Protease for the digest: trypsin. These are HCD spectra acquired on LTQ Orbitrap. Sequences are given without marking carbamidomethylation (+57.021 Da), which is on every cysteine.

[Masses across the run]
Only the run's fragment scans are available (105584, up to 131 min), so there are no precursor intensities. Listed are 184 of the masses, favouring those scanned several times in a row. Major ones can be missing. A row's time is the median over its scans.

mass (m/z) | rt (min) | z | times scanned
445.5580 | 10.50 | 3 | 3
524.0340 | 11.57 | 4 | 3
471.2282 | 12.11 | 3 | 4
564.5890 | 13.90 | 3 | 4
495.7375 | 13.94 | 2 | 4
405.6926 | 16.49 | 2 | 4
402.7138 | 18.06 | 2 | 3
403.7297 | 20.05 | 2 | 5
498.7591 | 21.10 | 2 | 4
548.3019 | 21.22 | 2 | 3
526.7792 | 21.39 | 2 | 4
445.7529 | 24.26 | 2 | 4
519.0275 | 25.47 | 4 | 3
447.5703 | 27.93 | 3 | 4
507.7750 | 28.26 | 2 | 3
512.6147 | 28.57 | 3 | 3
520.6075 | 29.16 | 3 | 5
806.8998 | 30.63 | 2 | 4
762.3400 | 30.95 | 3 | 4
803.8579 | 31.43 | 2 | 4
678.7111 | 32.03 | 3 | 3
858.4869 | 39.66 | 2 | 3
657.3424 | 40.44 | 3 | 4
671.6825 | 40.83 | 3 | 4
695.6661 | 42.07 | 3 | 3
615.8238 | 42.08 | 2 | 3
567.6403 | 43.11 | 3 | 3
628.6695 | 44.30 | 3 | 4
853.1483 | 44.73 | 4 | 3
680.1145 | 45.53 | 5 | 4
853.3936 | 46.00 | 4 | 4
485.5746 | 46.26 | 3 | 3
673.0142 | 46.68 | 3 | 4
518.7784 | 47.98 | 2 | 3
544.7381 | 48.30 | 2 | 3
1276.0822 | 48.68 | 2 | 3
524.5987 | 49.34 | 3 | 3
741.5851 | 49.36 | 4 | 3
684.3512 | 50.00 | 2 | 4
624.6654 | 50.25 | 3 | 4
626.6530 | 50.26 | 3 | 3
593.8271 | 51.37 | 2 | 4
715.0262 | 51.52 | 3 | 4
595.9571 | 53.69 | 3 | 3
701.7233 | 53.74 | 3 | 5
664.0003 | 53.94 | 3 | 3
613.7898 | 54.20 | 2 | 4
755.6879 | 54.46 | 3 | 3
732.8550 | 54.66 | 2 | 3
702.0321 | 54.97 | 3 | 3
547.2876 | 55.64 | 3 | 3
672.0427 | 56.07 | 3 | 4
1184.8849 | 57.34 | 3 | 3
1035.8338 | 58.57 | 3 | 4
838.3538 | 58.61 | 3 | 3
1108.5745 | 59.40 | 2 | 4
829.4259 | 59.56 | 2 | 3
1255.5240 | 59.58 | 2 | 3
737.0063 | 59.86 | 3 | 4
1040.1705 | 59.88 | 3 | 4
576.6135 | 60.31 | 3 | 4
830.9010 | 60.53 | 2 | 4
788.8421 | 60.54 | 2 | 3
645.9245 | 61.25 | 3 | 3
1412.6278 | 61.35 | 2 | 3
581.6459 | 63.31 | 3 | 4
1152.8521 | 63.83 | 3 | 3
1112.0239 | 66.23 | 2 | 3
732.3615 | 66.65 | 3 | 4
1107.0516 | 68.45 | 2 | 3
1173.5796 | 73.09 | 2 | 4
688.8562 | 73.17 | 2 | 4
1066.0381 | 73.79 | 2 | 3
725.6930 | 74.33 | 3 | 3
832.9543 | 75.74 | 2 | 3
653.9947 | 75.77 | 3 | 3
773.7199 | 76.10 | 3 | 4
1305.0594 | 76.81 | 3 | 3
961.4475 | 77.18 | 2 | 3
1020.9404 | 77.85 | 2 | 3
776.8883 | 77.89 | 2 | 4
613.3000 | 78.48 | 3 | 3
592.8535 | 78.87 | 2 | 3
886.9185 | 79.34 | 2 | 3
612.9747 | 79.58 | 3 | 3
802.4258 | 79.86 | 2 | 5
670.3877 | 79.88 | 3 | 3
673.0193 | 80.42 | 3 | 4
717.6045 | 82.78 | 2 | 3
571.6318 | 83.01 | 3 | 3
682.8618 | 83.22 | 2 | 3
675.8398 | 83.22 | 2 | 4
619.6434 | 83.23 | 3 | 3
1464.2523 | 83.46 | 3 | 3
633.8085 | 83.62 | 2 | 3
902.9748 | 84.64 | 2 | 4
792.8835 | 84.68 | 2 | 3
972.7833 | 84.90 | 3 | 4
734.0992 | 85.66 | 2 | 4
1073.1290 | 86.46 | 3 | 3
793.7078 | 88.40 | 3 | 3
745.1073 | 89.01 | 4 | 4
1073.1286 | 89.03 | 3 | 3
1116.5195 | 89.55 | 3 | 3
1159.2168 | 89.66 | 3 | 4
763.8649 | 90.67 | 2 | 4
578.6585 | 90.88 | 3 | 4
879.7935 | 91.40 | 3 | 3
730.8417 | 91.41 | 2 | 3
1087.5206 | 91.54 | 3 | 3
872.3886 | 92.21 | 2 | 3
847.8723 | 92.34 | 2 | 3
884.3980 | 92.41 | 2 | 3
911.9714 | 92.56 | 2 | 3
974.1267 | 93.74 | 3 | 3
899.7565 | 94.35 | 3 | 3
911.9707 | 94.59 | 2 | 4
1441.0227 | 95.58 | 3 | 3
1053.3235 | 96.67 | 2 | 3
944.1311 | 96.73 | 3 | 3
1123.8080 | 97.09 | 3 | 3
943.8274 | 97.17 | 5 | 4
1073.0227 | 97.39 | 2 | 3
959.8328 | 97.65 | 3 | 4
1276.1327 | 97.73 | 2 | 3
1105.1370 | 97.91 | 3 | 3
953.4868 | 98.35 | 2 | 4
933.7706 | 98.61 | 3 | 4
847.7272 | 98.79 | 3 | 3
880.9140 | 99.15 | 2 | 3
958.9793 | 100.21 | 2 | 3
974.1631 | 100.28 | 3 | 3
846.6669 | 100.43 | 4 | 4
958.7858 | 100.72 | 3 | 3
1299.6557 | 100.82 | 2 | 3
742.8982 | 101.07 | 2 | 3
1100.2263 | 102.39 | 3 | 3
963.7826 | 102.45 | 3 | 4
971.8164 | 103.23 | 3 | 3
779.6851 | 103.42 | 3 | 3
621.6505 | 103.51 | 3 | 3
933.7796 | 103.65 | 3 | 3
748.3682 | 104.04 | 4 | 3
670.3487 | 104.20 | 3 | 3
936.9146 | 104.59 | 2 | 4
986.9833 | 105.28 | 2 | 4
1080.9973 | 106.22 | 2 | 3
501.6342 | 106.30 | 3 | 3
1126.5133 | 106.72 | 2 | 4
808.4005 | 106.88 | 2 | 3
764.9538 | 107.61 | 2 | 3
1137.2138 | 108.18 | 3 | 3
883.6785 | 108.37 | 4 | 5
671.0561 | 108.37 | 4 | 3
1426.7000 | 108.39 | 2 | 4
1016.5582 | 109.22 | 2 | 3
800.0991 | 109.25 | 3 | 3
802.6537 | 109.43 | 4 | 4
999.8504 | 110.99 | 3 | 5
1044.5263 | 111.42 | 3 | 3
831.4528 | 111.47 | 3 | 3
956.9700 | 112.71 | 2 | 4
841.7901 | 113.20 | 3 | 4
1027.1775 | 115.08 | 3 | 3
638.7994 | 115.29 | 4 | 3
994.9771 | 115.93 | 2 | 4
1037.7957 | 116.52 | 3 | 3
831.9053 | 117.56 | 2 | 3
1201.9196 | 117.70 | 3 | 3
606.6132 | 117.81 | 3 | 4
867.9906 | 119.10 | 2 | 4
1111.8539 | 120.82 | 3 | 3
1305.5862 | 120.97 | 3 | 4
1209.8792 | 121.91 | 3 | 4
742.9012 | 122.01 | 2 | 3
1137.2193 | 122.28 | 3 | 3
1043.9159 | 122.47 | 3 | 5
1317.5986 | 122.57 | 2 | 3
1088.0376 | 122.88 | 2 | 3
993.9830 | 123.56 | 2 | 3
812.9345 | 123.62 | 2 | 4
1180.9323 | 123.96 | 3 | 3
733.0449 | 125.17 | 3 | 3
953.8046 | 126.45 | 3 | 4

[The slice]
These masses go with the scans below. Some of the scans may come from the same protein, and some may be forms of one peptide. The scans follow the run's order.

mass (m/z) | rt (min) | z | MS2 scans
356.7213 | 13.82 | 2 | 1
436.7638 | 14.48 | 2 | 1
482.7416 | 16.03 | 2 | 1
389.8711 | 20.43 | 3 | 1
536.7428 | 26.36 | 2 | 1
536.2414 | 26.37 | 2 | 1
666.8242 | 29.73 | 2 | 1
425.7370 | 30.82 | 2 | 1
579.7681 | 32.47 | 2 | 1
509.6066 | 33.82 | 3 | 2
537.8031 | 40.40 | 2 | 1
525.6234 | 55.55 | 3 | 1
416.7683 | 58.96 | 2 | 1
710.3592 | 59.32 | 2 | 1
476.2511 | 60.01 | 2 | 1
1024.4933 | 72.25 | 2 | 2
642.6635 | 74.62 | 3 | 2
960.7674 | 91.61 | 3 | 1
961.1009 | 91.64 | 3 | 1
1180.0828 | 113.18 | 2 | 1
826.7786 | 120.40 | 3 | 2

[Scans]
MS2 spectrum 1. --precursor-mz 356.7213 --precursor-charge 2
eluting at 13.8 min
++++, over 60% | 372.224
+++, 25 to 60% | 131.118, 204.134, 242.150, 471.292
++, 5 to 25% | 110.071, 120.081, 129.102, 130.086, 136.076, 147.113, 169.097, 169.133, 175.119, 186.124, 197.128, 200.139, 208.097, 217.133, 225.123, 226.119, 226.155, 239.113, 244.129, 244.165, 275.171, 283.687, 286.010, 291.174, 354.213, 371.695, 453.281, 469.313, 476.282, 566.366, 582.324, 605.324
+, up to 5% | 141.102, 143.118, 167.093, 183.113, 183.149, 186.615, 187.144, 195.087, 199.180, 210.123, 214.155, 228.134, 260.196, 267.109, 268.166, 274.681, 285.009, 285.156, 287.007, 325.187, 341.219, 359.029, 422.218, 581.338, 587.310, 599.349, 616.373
Annotation:
m/z 129.102: y1-H2O
m/z 130.086: y1-NH3
m/z 141.102: internal-PA-CO
m/z 147.113: y1
m/z 169.097: internal-PA
m/z 169.133: internal-VP-CO
m/z 186.124: y2-H2O
m/z 186.615: y4++
m/z 197.128: internal-VP
m/z 200.139: internal-QV-CO
m/z 204.134: y2
m/z 214.155: a2
m/z 225.123: b2-NH3
m/z 226.119: internal-PAG
m/z 228.134: internal-QV
m/z 242.150: b2
m/z 268.166: internal-VPA
m/z 275.171: y3
m/z 325.187: internal-QVP
m/z 341.219: b3
m/z 354.213: y4-H2O
m/z 372.224: y4
m/z 471.292: y5
m/z 582.324: y6-NH3
m/z 599.349: y6
Hits:
1. LQVPAGK, probability 99%

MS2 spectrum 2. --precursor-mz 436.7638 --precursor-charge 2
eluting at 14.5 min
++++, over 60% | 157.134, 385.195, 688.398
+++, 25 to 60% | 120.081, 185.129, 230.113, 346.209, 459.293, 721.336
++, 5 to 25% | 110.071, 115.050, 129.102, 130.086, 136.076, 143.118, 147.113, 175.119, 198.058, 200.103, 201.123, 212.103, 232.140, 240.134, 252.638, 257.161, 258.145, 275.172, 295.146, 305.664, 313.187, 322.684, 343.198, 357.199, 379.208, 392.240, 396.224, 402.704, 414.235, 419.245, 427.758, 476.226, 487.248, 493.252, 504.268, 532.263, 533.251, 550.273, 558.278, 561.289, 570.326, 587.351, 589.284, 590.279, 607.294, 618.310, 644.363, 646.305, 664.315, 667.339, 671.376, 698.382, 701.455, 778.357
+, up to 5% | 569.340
Annotation:
m/z 129.102: y1-H2O
m/z 130.086: y1-NH3
m/z 147.113: y1
m/z 157.134: a2
m/z 185.129: b2
m/z 200.103: internal-AQ
m/z 212.103: internal-TQ-H2O
m/z 230.113: internal-TQ
m/z 257.161: y2-H2O
m/z 258.145: y2-NH3
m/z 275.172: y2
m/z 313.187: internal-QIA
m/z 343.198: internal-LTQ
m/z 346.209: y3
m/z 392.240: y7-H2O++
m/z 396.224: b4-H2O
m/z 414.235: b4
m/z 427.758: parent-H2O++
m/z 459.293: y4
m/z 570.326: y5-NH3
m/z 587.351: y5
m/z 671.376: y6-NH3
m/z 688.398: y6
Hits:
1. ALTQIAQK, probability 99%
Probable co-eluting peptide: GGFNRGGGGGGFNR, charge 3, m/z 437.21; its peaks: b2 115.050, y1 175.119, y4 493.252, b5 532.263, y5 550.273, b6 589.284, y6 607.294, b7 646.305, y7 664.315, y8 721.336, y9 778.357

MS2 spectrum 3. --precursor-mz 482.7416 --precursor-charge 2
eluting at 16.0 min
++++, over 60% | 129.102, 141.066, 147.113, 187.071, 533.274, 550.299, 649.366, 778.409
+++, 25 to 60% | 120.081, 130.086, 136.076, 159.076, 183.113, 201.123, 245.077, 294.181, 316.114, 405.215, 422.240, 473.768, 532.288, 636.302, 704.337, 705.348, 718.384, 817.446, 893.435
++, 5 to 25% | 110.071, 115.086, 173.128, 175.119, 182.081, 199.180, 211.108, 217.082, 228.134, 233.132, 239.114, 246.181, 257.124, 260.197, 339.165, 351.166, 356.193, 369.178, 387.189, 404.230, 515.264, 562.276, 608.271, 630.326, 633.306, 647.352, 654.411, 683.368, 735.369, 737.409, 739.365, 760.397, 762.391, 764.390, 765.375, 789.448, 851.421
Annotation:
m/z 120.081: imm. F
m/z 129.102: y1-H2O
m/z 130.086: y1-NH3
m/z 147.113: y1
m/z 159.076: a2
m/z 187.071: b2
m/z 217.082: internal-DE-CO
m/z 228.134: internal-VQ
m/z 245.077: internal-DE
m/z 257.124: internal-QQ
m/z 294.181: y2
m/z 316.114: b3
m/z 356.193: internal-VQQ
m/z 404.230: y3-H2O
m/z 405.215: y3-NH3
m/z 422.240: y3
m/z 532.288: y4-H2O
m/z 533.274: y4-NH3
m/z 550.299: y4
m/z 649.366: y5
m/z 760.397: y6-H2O
m/z 778.409: y6
m/z 893.435: y7
Hits:
1. ADEVQQFK, probability 99%

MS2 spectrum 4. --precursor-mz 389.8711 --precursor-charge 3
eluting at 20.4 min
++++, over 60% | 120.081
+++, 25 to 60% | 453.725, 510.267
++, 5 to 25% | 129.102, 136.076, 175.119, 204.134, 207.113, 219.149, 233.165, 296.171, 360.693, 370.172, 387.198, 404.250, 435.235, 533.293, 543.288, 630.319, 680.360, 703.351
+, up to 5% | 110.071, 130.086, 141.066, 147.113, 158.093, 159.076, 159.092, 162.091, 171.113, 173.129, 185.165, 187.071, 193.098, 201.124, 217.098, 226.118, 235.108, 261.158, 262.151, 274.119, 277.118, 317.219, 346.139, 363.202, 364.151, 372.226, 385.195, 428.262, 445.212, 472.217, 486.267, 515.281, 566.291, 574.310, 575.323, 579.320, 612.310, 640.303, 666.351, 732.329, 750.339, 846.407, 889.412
Annotation:
m/z 120.081: imm. F
m/z 136.076: imm. Y
m/z 158.093: y1-NH3
m/z 159.076: internal-GE-CO
m/z 171.113: internal-LG
m/z 175.119: y1
m/z 187.071: internal-GE
m/z 233.165: a2
m/z 261.158: b2
m/z 296.171: y4++
m/z 360.693: y5++
m/z 435.235: y3
m/z 445.212: y7-NH3++
m/z 453.725: y7++
m/z 472.217: internal-GEER
m/z 510.267: y8++
m/z 574.310: y4-NH3
m/z 703.351: y5-NH3
m/z 889.412: y7-NH3
Hits:
1. FLGEERPYR picked at isotope +1, probability 99%

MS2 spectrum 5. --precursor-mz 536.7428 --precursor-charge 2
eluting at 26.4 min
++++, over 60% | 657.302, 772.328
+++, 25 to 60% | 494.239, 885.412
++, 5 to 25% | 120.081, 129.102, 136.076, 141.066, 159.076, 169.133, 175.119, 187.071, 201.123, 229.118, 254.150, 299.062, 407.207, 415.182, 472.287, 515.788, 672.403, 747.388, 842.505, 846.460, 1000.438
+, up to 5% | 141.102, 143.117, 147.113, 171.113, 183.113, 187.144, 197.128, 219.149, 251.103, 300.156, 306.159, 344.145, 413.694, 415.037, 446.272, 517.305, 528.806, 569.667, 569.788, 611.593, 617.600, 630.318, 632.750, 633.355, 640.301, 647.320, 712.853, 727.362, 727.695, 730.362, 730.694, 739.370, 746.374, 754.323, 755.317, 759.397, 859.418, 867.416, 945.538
Annotation:
m/z 136.076: imm. Y
m/z 159.076: a2
m/z 175.119: y1
m/z 187.071: b2
m/z 201.123: internal-DI-CO
m/z 229.118: internal-DI
m/z 300.156: b3
m/z 344.145: internal-DID
m/z 415.182: b4
m/z 494.239: y4
m/z 657.302: y5
m/z 754.323: y6-H2O
m/z 772.328: y6
m/z 885.412: y7
m/z 1000.438: y8
Hits:
1. ADIDYATM[+15.9949]R picked at isotope +1, probability 99%

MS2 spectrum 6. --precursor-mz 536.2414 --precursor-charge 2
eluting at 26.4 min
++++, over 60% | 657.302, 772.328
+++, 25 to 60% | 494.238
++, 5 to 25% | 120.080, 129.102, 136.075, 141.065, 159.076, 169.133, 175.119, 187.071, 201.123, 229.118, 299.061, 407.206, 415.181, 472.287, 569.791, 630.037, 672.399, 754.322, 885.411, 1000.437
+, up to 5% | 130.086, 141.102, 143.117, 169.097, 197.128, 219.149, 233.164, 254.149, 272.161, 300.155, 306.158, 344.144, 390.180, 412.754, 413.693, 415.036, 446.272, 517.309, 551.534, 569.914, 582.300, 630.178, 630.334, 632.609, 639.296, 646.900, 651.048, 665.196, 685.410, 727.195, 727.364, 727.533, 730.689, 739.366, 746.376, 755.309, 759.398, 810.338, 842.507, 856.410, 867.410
Annotation:
m/z 136.075: imm. Y
m/z 159.076: a2
m/z 175.119: y1
m/z 187.071: b2
m/z 201.123: internal-DI-CO
m/z 229.118: internal-DI
m/z 272.161: a3
m/z 300.155: b3
m/z 344.144: internal-DID
m/z 415.181: b4
m/z 494.238: y4
m/z 639.296: y5-H2O
m/z 657.302: y5
m/z 754.322: y6-H2O
m/z 772.328: y6
m/z 885.411: y7
m/z 1000.437: y8
Hits:
1. ADIDYATM[+15.9949]R, probability 99%

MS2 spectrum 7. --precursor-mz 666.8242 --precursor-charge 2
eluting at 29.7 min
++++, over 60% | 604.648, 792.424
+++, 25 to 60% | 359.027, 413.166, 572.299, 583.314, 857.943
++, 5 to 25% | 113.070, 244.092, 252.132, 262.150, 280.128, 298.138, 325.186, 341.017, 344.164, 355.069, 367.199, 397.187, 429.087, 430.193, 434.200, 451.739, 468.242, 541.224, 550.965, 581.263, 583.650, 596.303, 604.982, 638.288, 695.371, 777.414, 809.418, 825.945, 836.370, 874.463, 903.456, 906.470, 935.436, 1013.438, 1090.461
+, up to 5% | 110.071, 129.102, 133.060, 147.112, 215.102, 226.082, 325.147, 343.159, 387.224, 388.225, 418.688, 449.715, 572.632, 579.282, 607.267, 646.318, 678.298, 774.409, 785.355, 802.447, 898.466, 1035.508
Annotation:
m/z 129.102: y1-H2O
m/z 147.112: y1
m/z 298.138: b3-NH3
m/z 325.186: internal-PVQ
m/z 367.199: y3
m/z 413.166: b4-NH3
m/z 430.193: b4
m/z 468.242: y4
m/z 541.224: b5
m/z 579.282: y5-NH3
m/z 596.303: y5
m/z 646.318: internal-PVQTGY
m/z 695.371: y6
m/z 774.409: y7-H2O
m/z 792.424: y7
m/z 903.456: y8
Hits:
1. QSVDE[-18.0106]PVQTGYK, probability 90%

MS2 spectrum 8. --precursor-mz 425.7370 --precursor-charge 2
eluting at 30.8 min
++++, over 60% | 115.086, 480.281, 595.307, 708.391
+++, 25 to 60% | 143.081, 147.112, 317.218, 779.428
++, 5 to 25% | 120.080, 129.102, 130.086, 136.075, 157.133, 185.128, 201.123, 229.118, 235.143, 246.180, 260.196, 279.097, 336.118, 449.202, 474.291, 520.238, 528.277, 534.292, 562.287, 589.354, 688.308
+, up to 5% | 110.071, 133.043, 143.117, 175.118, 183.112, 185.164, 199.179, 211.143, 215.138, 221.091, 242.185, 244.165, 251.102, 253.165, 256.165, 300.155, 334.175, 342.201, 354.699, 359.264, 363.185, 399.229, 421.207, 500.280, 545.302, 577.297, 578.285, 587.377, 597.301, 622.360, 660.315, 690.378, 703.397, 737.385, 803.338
Annotation:
m/z 115.086: a2
m/z 129.102: y1-H2O
m/z 130.086: y1-NH3
m/z 136.075: imm. Y
m/z 143.081: b2
m/z 147.112: y1
m/z 157.133: internal-AL-CO
m/z 185.128: internal-AL
m/z 201.123: internal-LD-CO
m/z 221.091: internal-YG
m/z 229.118: internal-LD
m/z 242.185: y2-H2O
m/z 251.102: internal-DY-CO
m/z 256.165: b3
m/z 260.196: y2
m/z 279.097: internal-DY
m/z 300.155: internal-ALD
m/z 317.218: y3
m/z 334.175: internal-YGL
m/z 336.118: internal-DYG
m/z 354.699: y6++
m/z 449.202: internal-LDYG
m/z 480.281: y4
m/z 577.297: y5-H2O
m/z 578.285: y5-NH3
m/z 595.307: y5
m/z 690.378: y6-H2O
m/z 708.391: y6
m/z 779.428: y7
Hits:
1. AALDYGLK, probability 99%

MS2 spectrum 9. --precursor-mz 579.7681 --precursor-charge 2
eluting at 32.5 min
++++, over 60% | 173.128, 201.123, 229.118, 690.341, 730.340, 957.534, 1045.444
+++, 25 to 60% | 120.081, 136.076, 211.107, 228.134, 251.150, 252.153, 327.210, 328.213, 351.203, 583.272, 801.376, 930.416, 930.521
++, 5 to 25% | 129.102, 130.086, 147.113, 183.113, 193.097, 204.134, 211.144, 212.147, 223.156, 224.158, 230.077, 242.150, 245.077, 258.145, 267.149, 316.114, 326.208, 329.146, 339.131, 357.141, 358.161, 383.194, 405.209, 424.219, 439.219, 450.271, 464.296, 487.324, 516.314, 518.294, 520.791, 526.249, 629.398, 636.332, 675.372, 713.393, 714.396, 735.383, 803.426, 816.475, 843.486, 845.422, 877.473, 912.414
Annotation:
m/z 120.081: imm. F
m/z 129.102: y1-H2O
m/z 130.086: y1-NH3
m/z 136.076: imm. Y
m/z 147.113: y1
m/z 201.123: a2
m/z 211.107: b2-H2O
m/z 229.118: b2
m/z 258.145: y2-H2O
m/z 316.114: internal-DEA
m/z 358.161: b3
m/z 439.219: y3
m/z 526.249: y4
m/z 583.272: y5
m/z 730.340: y6
m/z 801.376: y7
m/z 912.414: y8-H2O
m/z 930.416: y8
m/z 1045.444: y9
Hits:
1. IDEAFGSYEK, probability 99%

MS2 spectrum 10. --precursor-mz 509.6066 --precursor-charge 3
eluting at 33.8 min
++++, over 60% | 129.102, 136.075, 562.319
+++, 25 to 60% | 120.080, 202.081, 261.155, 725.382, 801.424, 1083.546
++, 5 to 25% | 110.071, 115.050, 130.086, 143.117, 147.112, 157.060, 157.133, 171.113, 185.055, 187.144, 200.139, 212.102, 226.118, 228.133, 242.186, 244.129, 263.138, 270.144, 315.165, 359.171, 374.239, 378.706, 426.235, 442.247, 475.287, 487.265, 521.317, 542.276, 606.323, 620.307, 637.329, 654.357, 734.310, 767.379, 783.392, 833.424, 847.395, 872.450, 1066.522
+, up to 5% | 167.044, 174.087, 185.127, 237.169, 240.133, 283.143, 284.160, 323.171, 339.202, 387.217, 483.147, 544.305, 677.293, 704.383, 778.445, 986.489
Annotation:
m/z 120.080: imm. F
m/z 129.102: y1-H2O
m/z 130.086: y1-NH3
m/z 136.075: imm. Y
m/z 147.112: y1
m/z 174.087: a2
m/z 185.055: b2-NH3
m/z 200.139: internal-NI-CO
m/z 202.081: b2
m/z 212.102: internal-PN
m/z 228.133: internal-NI
m/z 242.186: internal-IK
m/z 244.129: y2-NH3
m/z 261.155: y2
m/z 315.165: b3
m/z 359.171: internal-PNF
m/z 374.239: y3
m/z 426.235: b4-NH3
m/z 442.247: y11+++
m/z 475.287: y4
m/z 487.265: internal-KPNF
m/z 542.276: y9++
m/z 544.305: y5-H2O
m/z 562.319: y5
m/z 606.323: y10++
m/z 637.329: b6-NH3
m/z 654.357: b6
m/z 725.382: y6
m/z 801.424: b7
m/z 872.450: y7
m/z 986.489: y8
m/z 1066.522: y9-NH3
m/z 1083.546: y9
Hits:
1. SNIKPNFYSTLNK picked at isotope +1, probability 99%

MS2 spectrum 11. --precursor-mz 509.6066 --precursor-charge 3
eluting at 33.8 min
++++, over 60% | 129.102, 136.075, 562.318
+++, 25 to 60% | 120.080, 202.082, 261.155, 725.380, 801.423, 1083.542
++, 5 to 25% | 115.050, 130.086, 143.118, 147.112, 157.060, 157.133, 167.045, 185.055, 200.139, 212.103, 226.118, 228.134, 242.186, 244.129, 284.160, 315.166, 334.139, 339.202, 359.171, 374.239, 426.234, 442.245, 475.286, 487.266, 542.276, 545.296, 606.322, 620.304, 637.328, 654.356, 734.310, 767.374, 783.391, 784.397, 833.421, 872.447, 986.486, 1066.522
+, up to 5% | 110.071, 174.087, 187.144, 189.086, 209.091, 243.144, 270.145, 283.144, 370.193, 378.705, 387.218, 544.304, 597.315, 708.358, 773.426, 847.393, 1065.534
Annotation:
m/z 120.080: imm. F
m/z 129.102: y1-H2O
m/z 130.086: y1-NH3
m/z 136.075: imm. Y
m/z 147.112: y1
m/z 174.087: a2
m/z 185.055: b2-NH3
m/z 189.086: internal-ST
m/z 200.139: internal-NI-CO
m/z 202.082: b2
m/z 212.103: internal-PN
m/z 228.134: internal-NI
m/z 242.186: internal-IK
m/z 243.144: y2-H2O
m/z 244.129: y2-NH3
m/z 261.155: y2
m/z 315.166: b3
m/z 359.171: internal-PNF
m/z 374.239: y3
m/z 426.234: b4-NH3
m/z 442.245: y11+++
m/z 475.286: y4
m/z 487.266: internal-KPNF
m/z 542.276: y9++
m/z 544.304: y5-H2O
m/z 545.296: y5-NH3
m/z 562.318: y5
m/z 597.315: y10-H2O++
m/z 606.322: y10++
m/z 637.328: b6-NH3
m/z 654.356: b6
m/z 708.358: y6-NH3
m/z 725.380: y6
m/z 773.426: a7
m/z 784.397: b7-NH3
m/z 801.423: b7
m/z 872.447: y7
m/z 986.486: y8
m/z 1065.534: y9-H2O
m/z 1066.522: y9-NH3
m/z 1083.542: y9
Hits:
1. SNIKPNFYSTLNK picked at isotope +1, probability 99%

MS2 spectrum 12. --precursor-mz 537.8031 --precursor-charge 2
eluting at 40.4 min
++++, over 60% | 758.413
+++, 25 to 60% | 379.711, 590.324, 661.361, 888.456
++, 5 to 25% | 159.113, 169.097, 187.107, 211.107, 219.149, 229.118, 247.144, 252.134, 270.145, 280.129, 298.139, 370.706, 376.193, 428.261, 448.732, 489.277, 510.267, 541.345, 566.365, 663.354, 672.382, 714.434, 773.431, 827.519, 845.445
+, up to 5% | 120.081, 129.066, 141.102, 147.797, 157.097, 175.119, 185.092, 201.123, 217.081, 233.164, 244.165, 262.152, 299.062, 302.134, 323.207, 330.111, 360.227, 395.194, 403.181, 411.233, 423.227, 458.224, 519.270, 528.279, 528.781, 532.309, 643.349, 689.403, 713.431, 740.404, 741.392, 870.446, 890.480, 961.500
Annotation:
m/z 379.711: y7-H2O++
m/z 532.309: y5
m/z 663.354: y6
m/z 758.413: y7-H2O
m/z 890.480: y8
m/z 961.500: y9
Hits:
1. IANLMGISQK, probability 90%

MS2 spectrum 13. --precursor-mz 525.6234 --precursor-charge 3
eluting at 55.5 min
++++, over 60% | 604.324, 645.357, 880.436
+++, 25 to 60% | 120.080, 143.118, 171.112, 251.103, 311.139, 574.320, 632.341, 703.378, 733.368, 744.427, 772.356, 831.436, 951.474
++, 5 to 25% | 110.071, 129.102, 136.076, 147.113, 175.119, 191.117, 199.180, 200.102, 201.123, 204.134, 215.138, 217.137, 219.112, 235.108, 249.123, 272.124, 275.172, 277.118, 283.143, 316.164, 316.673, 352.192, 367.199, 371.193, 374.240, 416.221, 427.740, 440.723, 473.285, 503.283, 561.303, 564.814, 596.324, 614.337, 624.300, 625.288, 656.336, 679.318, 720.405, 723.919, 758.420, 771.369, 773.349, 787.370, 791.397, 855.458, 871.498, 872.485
Annotation:
m/z 120.080: imm. F
m/z 129.102: y1-H2O
m/z 143.118: internal-VA-CO
m/z 147.113: y1
m/z 171.112: internal-VA
m/z 191.117: internal-FA-CO
m/z 200.102: internal-AQ
m/z 204.134: y2
m/z 219.112: internal-FA
m/z 272.124: internal-AAE
m/z 275.172: y3
m/z 316.164: internal-PFA
m/z 316.673: b6++
m/z 352.192: b7++
m/z 371.193: internal-VAAE
m/z 374.240: y4
m/z 416.221: b8++
m/z 427.740: y9-H2O++
m/z 503.283: y5
m/z 561.303: b5
m/z 574.320: y6
m/z 632.341: b6
m/z 645.357: y7
m/z 703.378: b7
m/z 744.427: y8
m/z 831.436: b8
m/z 855.458: y9-NH3
m/z 872.485: y9
Hits:
1. KSTPFAAQVAAEVAGK, probability 99%

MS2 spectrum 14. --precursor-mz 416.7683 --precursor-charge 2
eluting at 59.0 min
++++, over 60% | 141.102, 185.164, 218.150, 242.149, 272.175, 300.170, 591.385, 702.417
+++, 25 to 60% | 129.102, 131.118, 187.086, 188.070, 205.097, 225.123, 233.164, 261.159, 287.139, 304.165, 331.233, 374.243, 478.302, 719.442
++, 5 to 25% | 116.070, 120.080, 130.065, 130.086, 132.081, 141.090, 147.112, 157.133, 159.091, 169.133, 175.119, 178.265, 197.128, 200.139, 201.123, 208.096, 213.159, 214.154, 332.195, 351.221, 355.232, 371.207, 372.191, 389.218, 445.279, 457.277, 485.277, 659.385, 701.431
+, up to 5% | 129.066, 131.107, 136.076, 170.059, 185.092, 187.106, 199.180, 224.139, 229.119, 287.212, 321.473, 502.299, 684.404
Annotation:
m/z 120.080: imm. F
m/z 129.102: y1-H2O
m/z 130.086: y1-NH3
m/z 147.112: y1
m/z 200.139: y2-H2O
m/z 201.123: y2-NH3
m/z 214.154: a2
m/z 218.150: y2
m/z 224.139: b2-H2O
m/z 225.123: b2-NH3
m/z 242.149: b2
m/z 331.233: y3
m/z 332.195: internal-FLA
m/z 355.232: b3
m/z 374.243: internal-LFL
m/z 389.218: internal-QLF
m/z 445.279: internal-LFLA
m/z 478.302: y4
m/z 485.277: b4-NH3
m/z 502.299: b4
m/z 591.385: y5
m/z 702.417: y6-NH3
m/z 719.442: y6
Hits:
1. IQLFLAK, probability 99%

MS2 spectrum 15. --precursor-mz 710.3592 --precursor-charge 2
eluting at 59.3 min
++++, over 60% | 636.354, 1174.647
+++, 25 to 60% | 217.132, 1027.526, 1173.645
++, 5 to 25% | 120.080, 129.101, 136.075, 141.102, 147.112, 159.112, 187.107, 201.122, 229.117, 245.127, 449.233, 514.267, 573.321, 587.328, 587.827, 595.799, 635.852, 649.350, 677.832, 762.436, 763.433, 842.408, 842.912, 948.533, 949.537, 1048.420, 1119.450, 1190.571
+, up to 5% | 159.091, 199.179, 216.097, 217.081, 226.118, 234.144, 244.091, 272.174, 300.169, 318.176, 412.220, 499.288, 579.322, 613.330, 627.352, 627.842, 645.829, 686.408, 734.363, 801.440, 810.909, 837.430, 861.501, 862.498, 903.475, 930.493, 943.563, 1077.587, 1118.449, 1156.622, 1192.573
Annotation:
m/z 129.101: y1-H2O
m/z 136.075: imm. Y
m/z 147.112: y1
m/z 201.122: a2
m/z 229.117: b2
m/z 514.267: y9++
m/z 573.321: y5
m/z 595.799: y10++
m/z 686.408: y6
m/z 801.440: y7
m/z 930.493: y8
m/z 1027.526: y9
m/z 1190.571: y10
Hits:
1. EVYPEDLPSELK picked at isotope +1, probability 99%

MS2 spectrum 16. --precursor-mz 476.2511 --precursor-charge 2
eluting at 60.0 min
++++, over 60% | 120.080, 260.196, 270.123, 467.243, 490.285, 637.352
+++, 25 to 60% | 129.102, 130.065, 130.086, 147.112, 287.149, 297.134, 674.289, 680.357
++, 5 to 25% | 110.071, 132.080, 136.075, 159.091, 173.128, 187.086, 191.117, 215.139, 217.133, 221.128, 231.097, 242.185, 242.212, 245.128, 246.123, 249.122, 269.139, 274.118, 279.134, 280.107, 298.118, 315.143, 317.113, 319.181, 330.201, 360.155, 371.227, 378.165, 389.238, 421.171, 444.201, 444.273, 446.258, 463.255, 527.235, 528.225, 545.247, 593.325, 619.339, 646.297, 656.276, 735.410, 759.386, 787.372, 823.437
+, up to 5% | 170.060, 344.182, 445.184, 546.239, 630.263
Annotation:
m/z 120.080: imm. F
m/z 129.102: y1-H2O
m/z 130.086: y1-NH3
m/z 147.112: y1
m/z 159.091: imm. W
m/z 221.128: internal-FT-CO
m/z 231.097: internal-TE
m/z 242.185: y2-H2O
m/z 249.122: internal-FT
m/z 260.196: y2
m/z 287.149: a2
m/z 297.134: b2-H2O
m/z 298.118: b2-NH3
m/z 315.143: b2
m/z 319.181: y5++
m/z 344.182: internal-TEL
m/z 360.155: internal-FTE-H2O
m/z 371.227: y3-H2O
m/z 378.165: internal-FTE
m/z 389.238: y3
m/z 444.201: b3-H2O
m/z 445.184: b3-NH3
m/z 467.243: parent-H2O++
m/z 490.285: y4
m/z 545.247: b4-H2O
m/z 619.339: y5-H2O
m/z 637.352: y5
m/z 674.289: b5-H2O
m/z 787.372: b6-H2O
m/z 823.437: y6
Hits:
1. QWFTELK, probability 99%

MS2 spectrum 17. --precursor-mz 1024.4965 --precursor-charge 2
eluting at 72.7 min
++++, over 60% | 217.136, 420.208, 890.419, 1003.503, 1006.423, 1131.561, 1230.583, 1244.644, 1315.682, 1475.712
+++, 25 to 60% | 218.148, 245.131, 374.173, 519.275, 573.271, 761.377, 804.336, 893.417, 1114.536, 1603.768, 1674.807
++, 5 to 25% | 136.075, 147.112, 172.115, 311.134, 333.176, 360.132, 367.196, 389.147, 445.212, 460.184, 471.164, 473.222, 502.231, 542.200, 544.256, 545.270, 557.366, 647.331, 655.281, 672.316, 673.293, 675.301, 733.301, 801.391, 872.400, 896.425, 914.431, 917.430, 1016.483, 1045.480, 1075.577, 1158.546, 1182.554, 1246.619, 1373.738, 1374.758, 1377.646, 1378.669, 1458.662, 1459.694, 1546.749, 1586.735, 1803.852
Annotation:
m/z 147.112: y1
m/z 217.136: a2
m/z 218.148: y2
m/z 245.131: b2
m/z 333.176: y3
m/z 360.132: internal-AGAC
m/z 374.173: b3
m/z 420.208: y4
m/z 445.212: b4
m/z 502.231: b5
m/z 519.275: y5
m/z 545.270: a6
m/z 573.271: b6
m/z 647.331: y6
m/z 733.301: b7
m/z 761.377: y7
m/z 804.336: b8
m/z 890.419: y8
m/z 893.417: y17-H2O++
m/z 1003.503: y9
m/z 1045.480: b10
m/z 1114.536: y10-NH3
m/z 1131.561: y10
m/z 1244.644: y11
m/z 1315.682: y12
m/z 1475.712: y13
m/z 1546.749: y14
m/z 1586.735: y15-NH3
m/z 1603.768: y15
m/z 1674.807: y16
m/z 1803.852: y17
Hits:
1. MIEAGACAIQIENQVSDAK, probability 99%

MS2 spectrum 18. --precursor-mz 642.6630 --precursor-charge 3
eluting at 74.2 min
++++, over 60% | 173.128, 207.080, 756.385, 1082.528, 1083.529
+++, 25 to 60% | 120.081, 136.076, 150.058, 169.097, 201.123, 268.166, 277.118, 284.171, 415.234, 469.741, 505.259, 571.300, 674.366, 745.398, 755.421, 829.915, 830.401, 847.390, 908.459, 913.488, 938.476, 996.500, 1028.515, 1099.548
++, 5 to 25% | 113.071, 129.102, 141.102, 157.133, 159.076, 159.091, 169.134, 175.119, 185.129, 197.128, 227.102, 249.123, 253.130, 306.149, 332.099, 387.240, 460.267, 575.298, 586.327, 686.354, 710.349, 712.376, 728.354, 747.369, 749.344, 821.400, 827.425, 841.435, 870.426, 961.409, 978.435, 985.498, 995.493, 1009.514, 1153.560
Annotation:
m/z 120.081: imm. F
m/z 129.102: y1-H2O
m/z 141.102: a2
m/z 159.091: imm. W
m/z 169.097: b2
m/z 268.166: b3
m/z 284.171: y2
m/z 387.240: a4
m/z 415.234: b4
m/z 571.300: y4
m/z 710.349: b7-H2O
m/z 728.354: b7
m/z 747.369: y14-H2O++
m/z 755.421: y6
m/z 756.385: y14++
m/z 821.400: y15-NH3++
m/z 827.425: b8
m/z 829.915: y15++
m/z 913.488: y8
m/z 995.493: b10-H2O
m/z 996.500: b10-H2O iso1
m/z 1028.515: y9
m/z 1082.528: y10-NH3
m/z 1083.529: y10-NH3 iso1
m/z 1099.548: y10
m/z 1153.560: b12-H2O
Hits:
1. APVFPESVADGTIATWHK, probability 99%

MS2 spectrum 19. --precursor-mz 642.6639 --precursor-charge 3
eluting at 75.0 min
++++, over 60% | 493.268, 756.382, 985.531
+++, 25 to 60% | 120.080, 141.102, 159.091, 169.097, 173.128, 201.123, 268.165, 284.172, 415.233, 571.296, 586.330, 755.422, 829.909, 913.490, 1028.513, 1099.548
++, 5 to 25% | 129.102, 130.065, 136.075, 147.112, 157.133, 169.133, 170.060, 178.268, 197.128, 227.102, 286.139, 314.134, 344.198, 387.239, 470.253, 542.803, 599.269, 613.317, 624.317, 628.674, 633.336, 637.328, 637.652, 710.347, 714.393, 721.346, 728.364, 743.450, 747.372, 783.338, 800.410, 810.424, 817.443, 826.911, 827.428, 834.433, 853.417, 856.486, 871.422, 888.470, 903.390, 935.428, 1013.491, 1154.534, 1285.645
The same precursor as scan 18. Shared peaks include scan 18's y2, y4, y6, y8, y9, y10, y14++ and y15++.
Annotation:
m/z 120.080: imm. F
m/z 129.102: y1-H2O
m/z 141.102: a2
m/z 147.112: y1
m/z 159.091: imm. W
m/z 169.097: b2
m/z 169.133: internal-PV-CO
m/z 197.128: internal-PV
m/z 227.102: internal-PE
m/z 268.165: b3
m/z 284.172: y2
m/z 286.139: internal-VAD
m/z 314.134: internal-PES
m/z 344.198: internal-PVF
m/z 387.239: a4
m/z 415.233: b4
m/z 470.253: y3
m/z 571.296: y4
m/z 599.269: internal-PESVAD
m/z 624.317: y5-H2O
m/z 710.347: b7-H2O
m/z 728.364: b7
m/z 747.372: y14-H2O++
m/z 755.422: y6
m/z 756.382: y14++
m/z 827.428: b8
m/z 829.909: y15++
m/z 913.490: y8
m/z 1013.491: b10
m/z 1028.513: y9
m/z 1099.548: y10
m/z 1285.645: y12
Hits:
1. APVFPESVADGTIATWHK, probability 98%

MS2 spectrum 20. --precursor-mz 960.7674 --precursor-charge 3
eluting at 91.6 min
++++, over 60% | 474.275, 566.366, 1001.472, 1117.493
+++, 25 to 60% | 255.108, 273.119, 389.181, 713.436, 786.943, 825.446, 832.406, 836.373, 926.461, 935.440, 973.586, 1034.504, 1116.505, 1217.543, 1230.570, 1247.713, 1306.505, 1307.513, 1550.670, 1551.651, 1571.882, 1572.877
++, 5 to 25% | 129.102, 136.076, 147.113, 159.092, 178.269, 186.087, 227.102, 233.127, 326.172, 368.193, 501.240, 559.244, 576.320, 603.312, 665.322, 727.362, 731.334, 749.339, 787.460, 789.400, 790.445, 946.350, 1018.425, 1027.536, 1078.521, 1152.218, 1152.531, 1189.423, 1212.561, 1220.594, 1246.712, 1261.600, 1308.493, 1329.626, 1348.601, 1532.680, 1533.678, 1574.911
Annotation:
m/z 129.102: y1-H2O
m/z 147.113: y1
m/z 159.092: imm. W
m/z 326.172: internal-EPV
m/z 474.275: y4
m/z 501.240: y8++
m/z 559.244: b10++
m/z 603.312: y5
m/z 665.322: b12++
m/z 731.334: b6
m/z 789.400: y6
m/z 1001.472: y8
m/z 1018.425: b9
m/z 1116.505: y9
m/z 1117.493: b10
m/z 1212.561: b11-H2O
m/z 1217.543: y10
m/z 1230.570: b11
m/z 1329.626: b12
m/z 1348.601: y11
m/z 1550.670: y13
Hits:
1. EMDKVQDGDVLVSDMTDPDWEPVMK picked at isotope +1, probability 99%

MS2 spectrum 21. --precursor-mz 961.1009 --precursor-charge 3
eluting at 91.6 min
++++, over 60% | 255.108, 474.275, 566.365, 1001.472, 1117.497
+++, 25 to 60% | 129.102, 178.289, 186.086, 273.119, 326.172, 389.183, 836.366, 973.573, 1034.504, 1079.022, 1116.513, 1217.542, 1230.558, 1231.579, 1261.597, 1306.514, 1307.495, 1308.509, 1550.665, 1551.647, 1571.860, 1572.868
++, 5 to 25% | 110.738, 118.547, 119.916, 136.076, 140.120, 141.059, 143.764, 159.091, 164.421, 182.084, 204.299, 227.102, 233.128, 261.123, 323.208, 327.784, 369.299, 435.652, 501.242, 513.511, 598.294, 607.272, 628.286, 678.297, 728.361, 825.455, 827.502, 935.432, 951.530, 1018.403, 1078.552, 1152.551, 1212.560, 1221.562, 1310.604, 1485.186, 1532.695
Annotation:
m/z 129.102: y1-H2O
m/z 159.091: imm. W
m/z 261.123: y2-NH3
m/z 326.172: internal-EPV
m/z 474.275: y4
m/z 501.242: y8++
m/z 607.272: b11-NH3++
m/z 1001.472: y8
m/z 1018.403: b9
m/z 1116.513: y9
m/z 1117.497: b10
m/z 1212.560: b11-H2O
m/z 1217.542: y10
m/z 1230.558: b11
m/z 1550.665: y13
Hits:
1. EMDKVQDGDVLVSDMTDPDWEPVMK picked at isotope +2, probability 90%

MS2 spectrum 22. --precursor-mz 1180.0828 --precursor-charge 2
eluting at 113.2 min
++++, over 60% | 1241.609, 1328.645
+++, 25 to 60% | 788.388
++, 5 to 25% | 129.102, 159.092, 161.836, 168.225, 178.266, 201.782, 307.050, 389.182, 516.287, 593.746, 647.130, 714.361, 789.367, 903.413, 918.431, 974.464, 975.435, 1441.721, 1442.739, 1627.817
Annotation:
m/z 159.092: imm. W
m/z 516.287: b5
m/z 714.361: b7-H2O
m/z 788.388: y7
m/z 903.413: y8
m/z 918.431: b8
m/z 974.464: y9
m/z 1241.609: y12
m/z 1328.645: y13
m/z 1441.721: y14
m/z 1627.817: y15
Hits:
1. AISMISEWLSPAVAN[+0.9840]GENLEAR, probability 90%

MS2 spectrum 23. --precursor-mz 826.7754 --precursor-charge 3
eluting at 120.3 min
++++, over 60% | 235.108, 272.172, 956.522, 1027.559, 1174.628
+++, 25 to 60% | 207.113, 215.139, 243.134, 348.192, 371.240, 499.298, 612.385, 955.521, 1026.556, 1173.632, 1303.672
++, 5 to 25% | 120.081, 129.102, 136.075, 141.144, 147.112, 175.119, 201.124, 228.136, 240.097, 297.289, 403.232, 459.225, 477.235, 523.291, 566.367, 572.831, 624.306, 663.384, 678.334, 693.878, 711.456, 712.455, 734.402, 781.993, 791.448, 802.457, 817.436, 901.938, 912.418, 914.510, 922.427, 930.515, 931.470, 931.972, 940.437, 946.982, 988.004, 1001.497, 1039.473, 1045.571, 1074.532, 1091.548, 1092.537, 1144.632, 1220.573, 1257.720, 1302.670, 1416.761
Annotation: no ion series assigned
Hits: not identified

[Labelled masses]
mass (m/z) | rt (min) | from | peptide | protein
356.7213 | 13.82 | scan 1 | LQVPAGK | -
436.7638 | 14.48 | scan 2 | ALTQIAQK | -
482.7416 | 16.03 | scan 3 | ADEVQQFK | -
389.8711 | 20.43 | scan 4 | FLGEERPYR picked at isotope +1 | -
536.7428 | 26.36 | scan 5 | ADIDYATM[+15.9949]R picked at isotope +1 | -
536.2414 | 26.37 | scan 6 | ADIDYATM[+15.9949]R | -
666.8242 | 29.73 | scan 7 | QSVDE[-18.0106]PVQTGYK | -
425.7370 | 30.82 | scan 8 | AALDYGLK | -
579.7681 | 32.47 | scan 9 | IDEAFGSYEK | -
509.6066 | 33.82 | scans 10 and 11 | SNIKPNFYSTLNK picked at isotope +1 | -
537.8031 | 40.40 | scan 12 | IANLMGISQK | -
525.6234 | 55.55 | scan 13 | KSTPFAAQVAAEVAGK | -
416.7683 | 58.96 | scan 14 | IQLFLAK | DST
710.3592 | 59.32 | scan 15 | EVYPEDLPSELK picked at isotope +1 | -
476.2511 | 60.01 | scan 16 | QWFTELK | -
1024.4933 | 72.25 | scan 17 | MIEAGACAIQIENQVSDAK | -
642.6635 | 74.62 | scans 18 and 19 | APVFPESVADGTIATWHK | -
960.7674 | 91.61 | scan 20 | EMDKVQDGDVLVSDMTDPDWEPVMK picked at isotope +1 | -
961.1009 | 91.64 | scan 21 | EMDKVQDGDVLVSDMTDPDWEPVMK picked at isotope +2 | -
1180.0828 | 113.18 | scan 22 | AISMISEWLSPAVAN[+0.9840]GENLEAR | -
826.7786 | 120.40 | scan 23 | unlabelled | -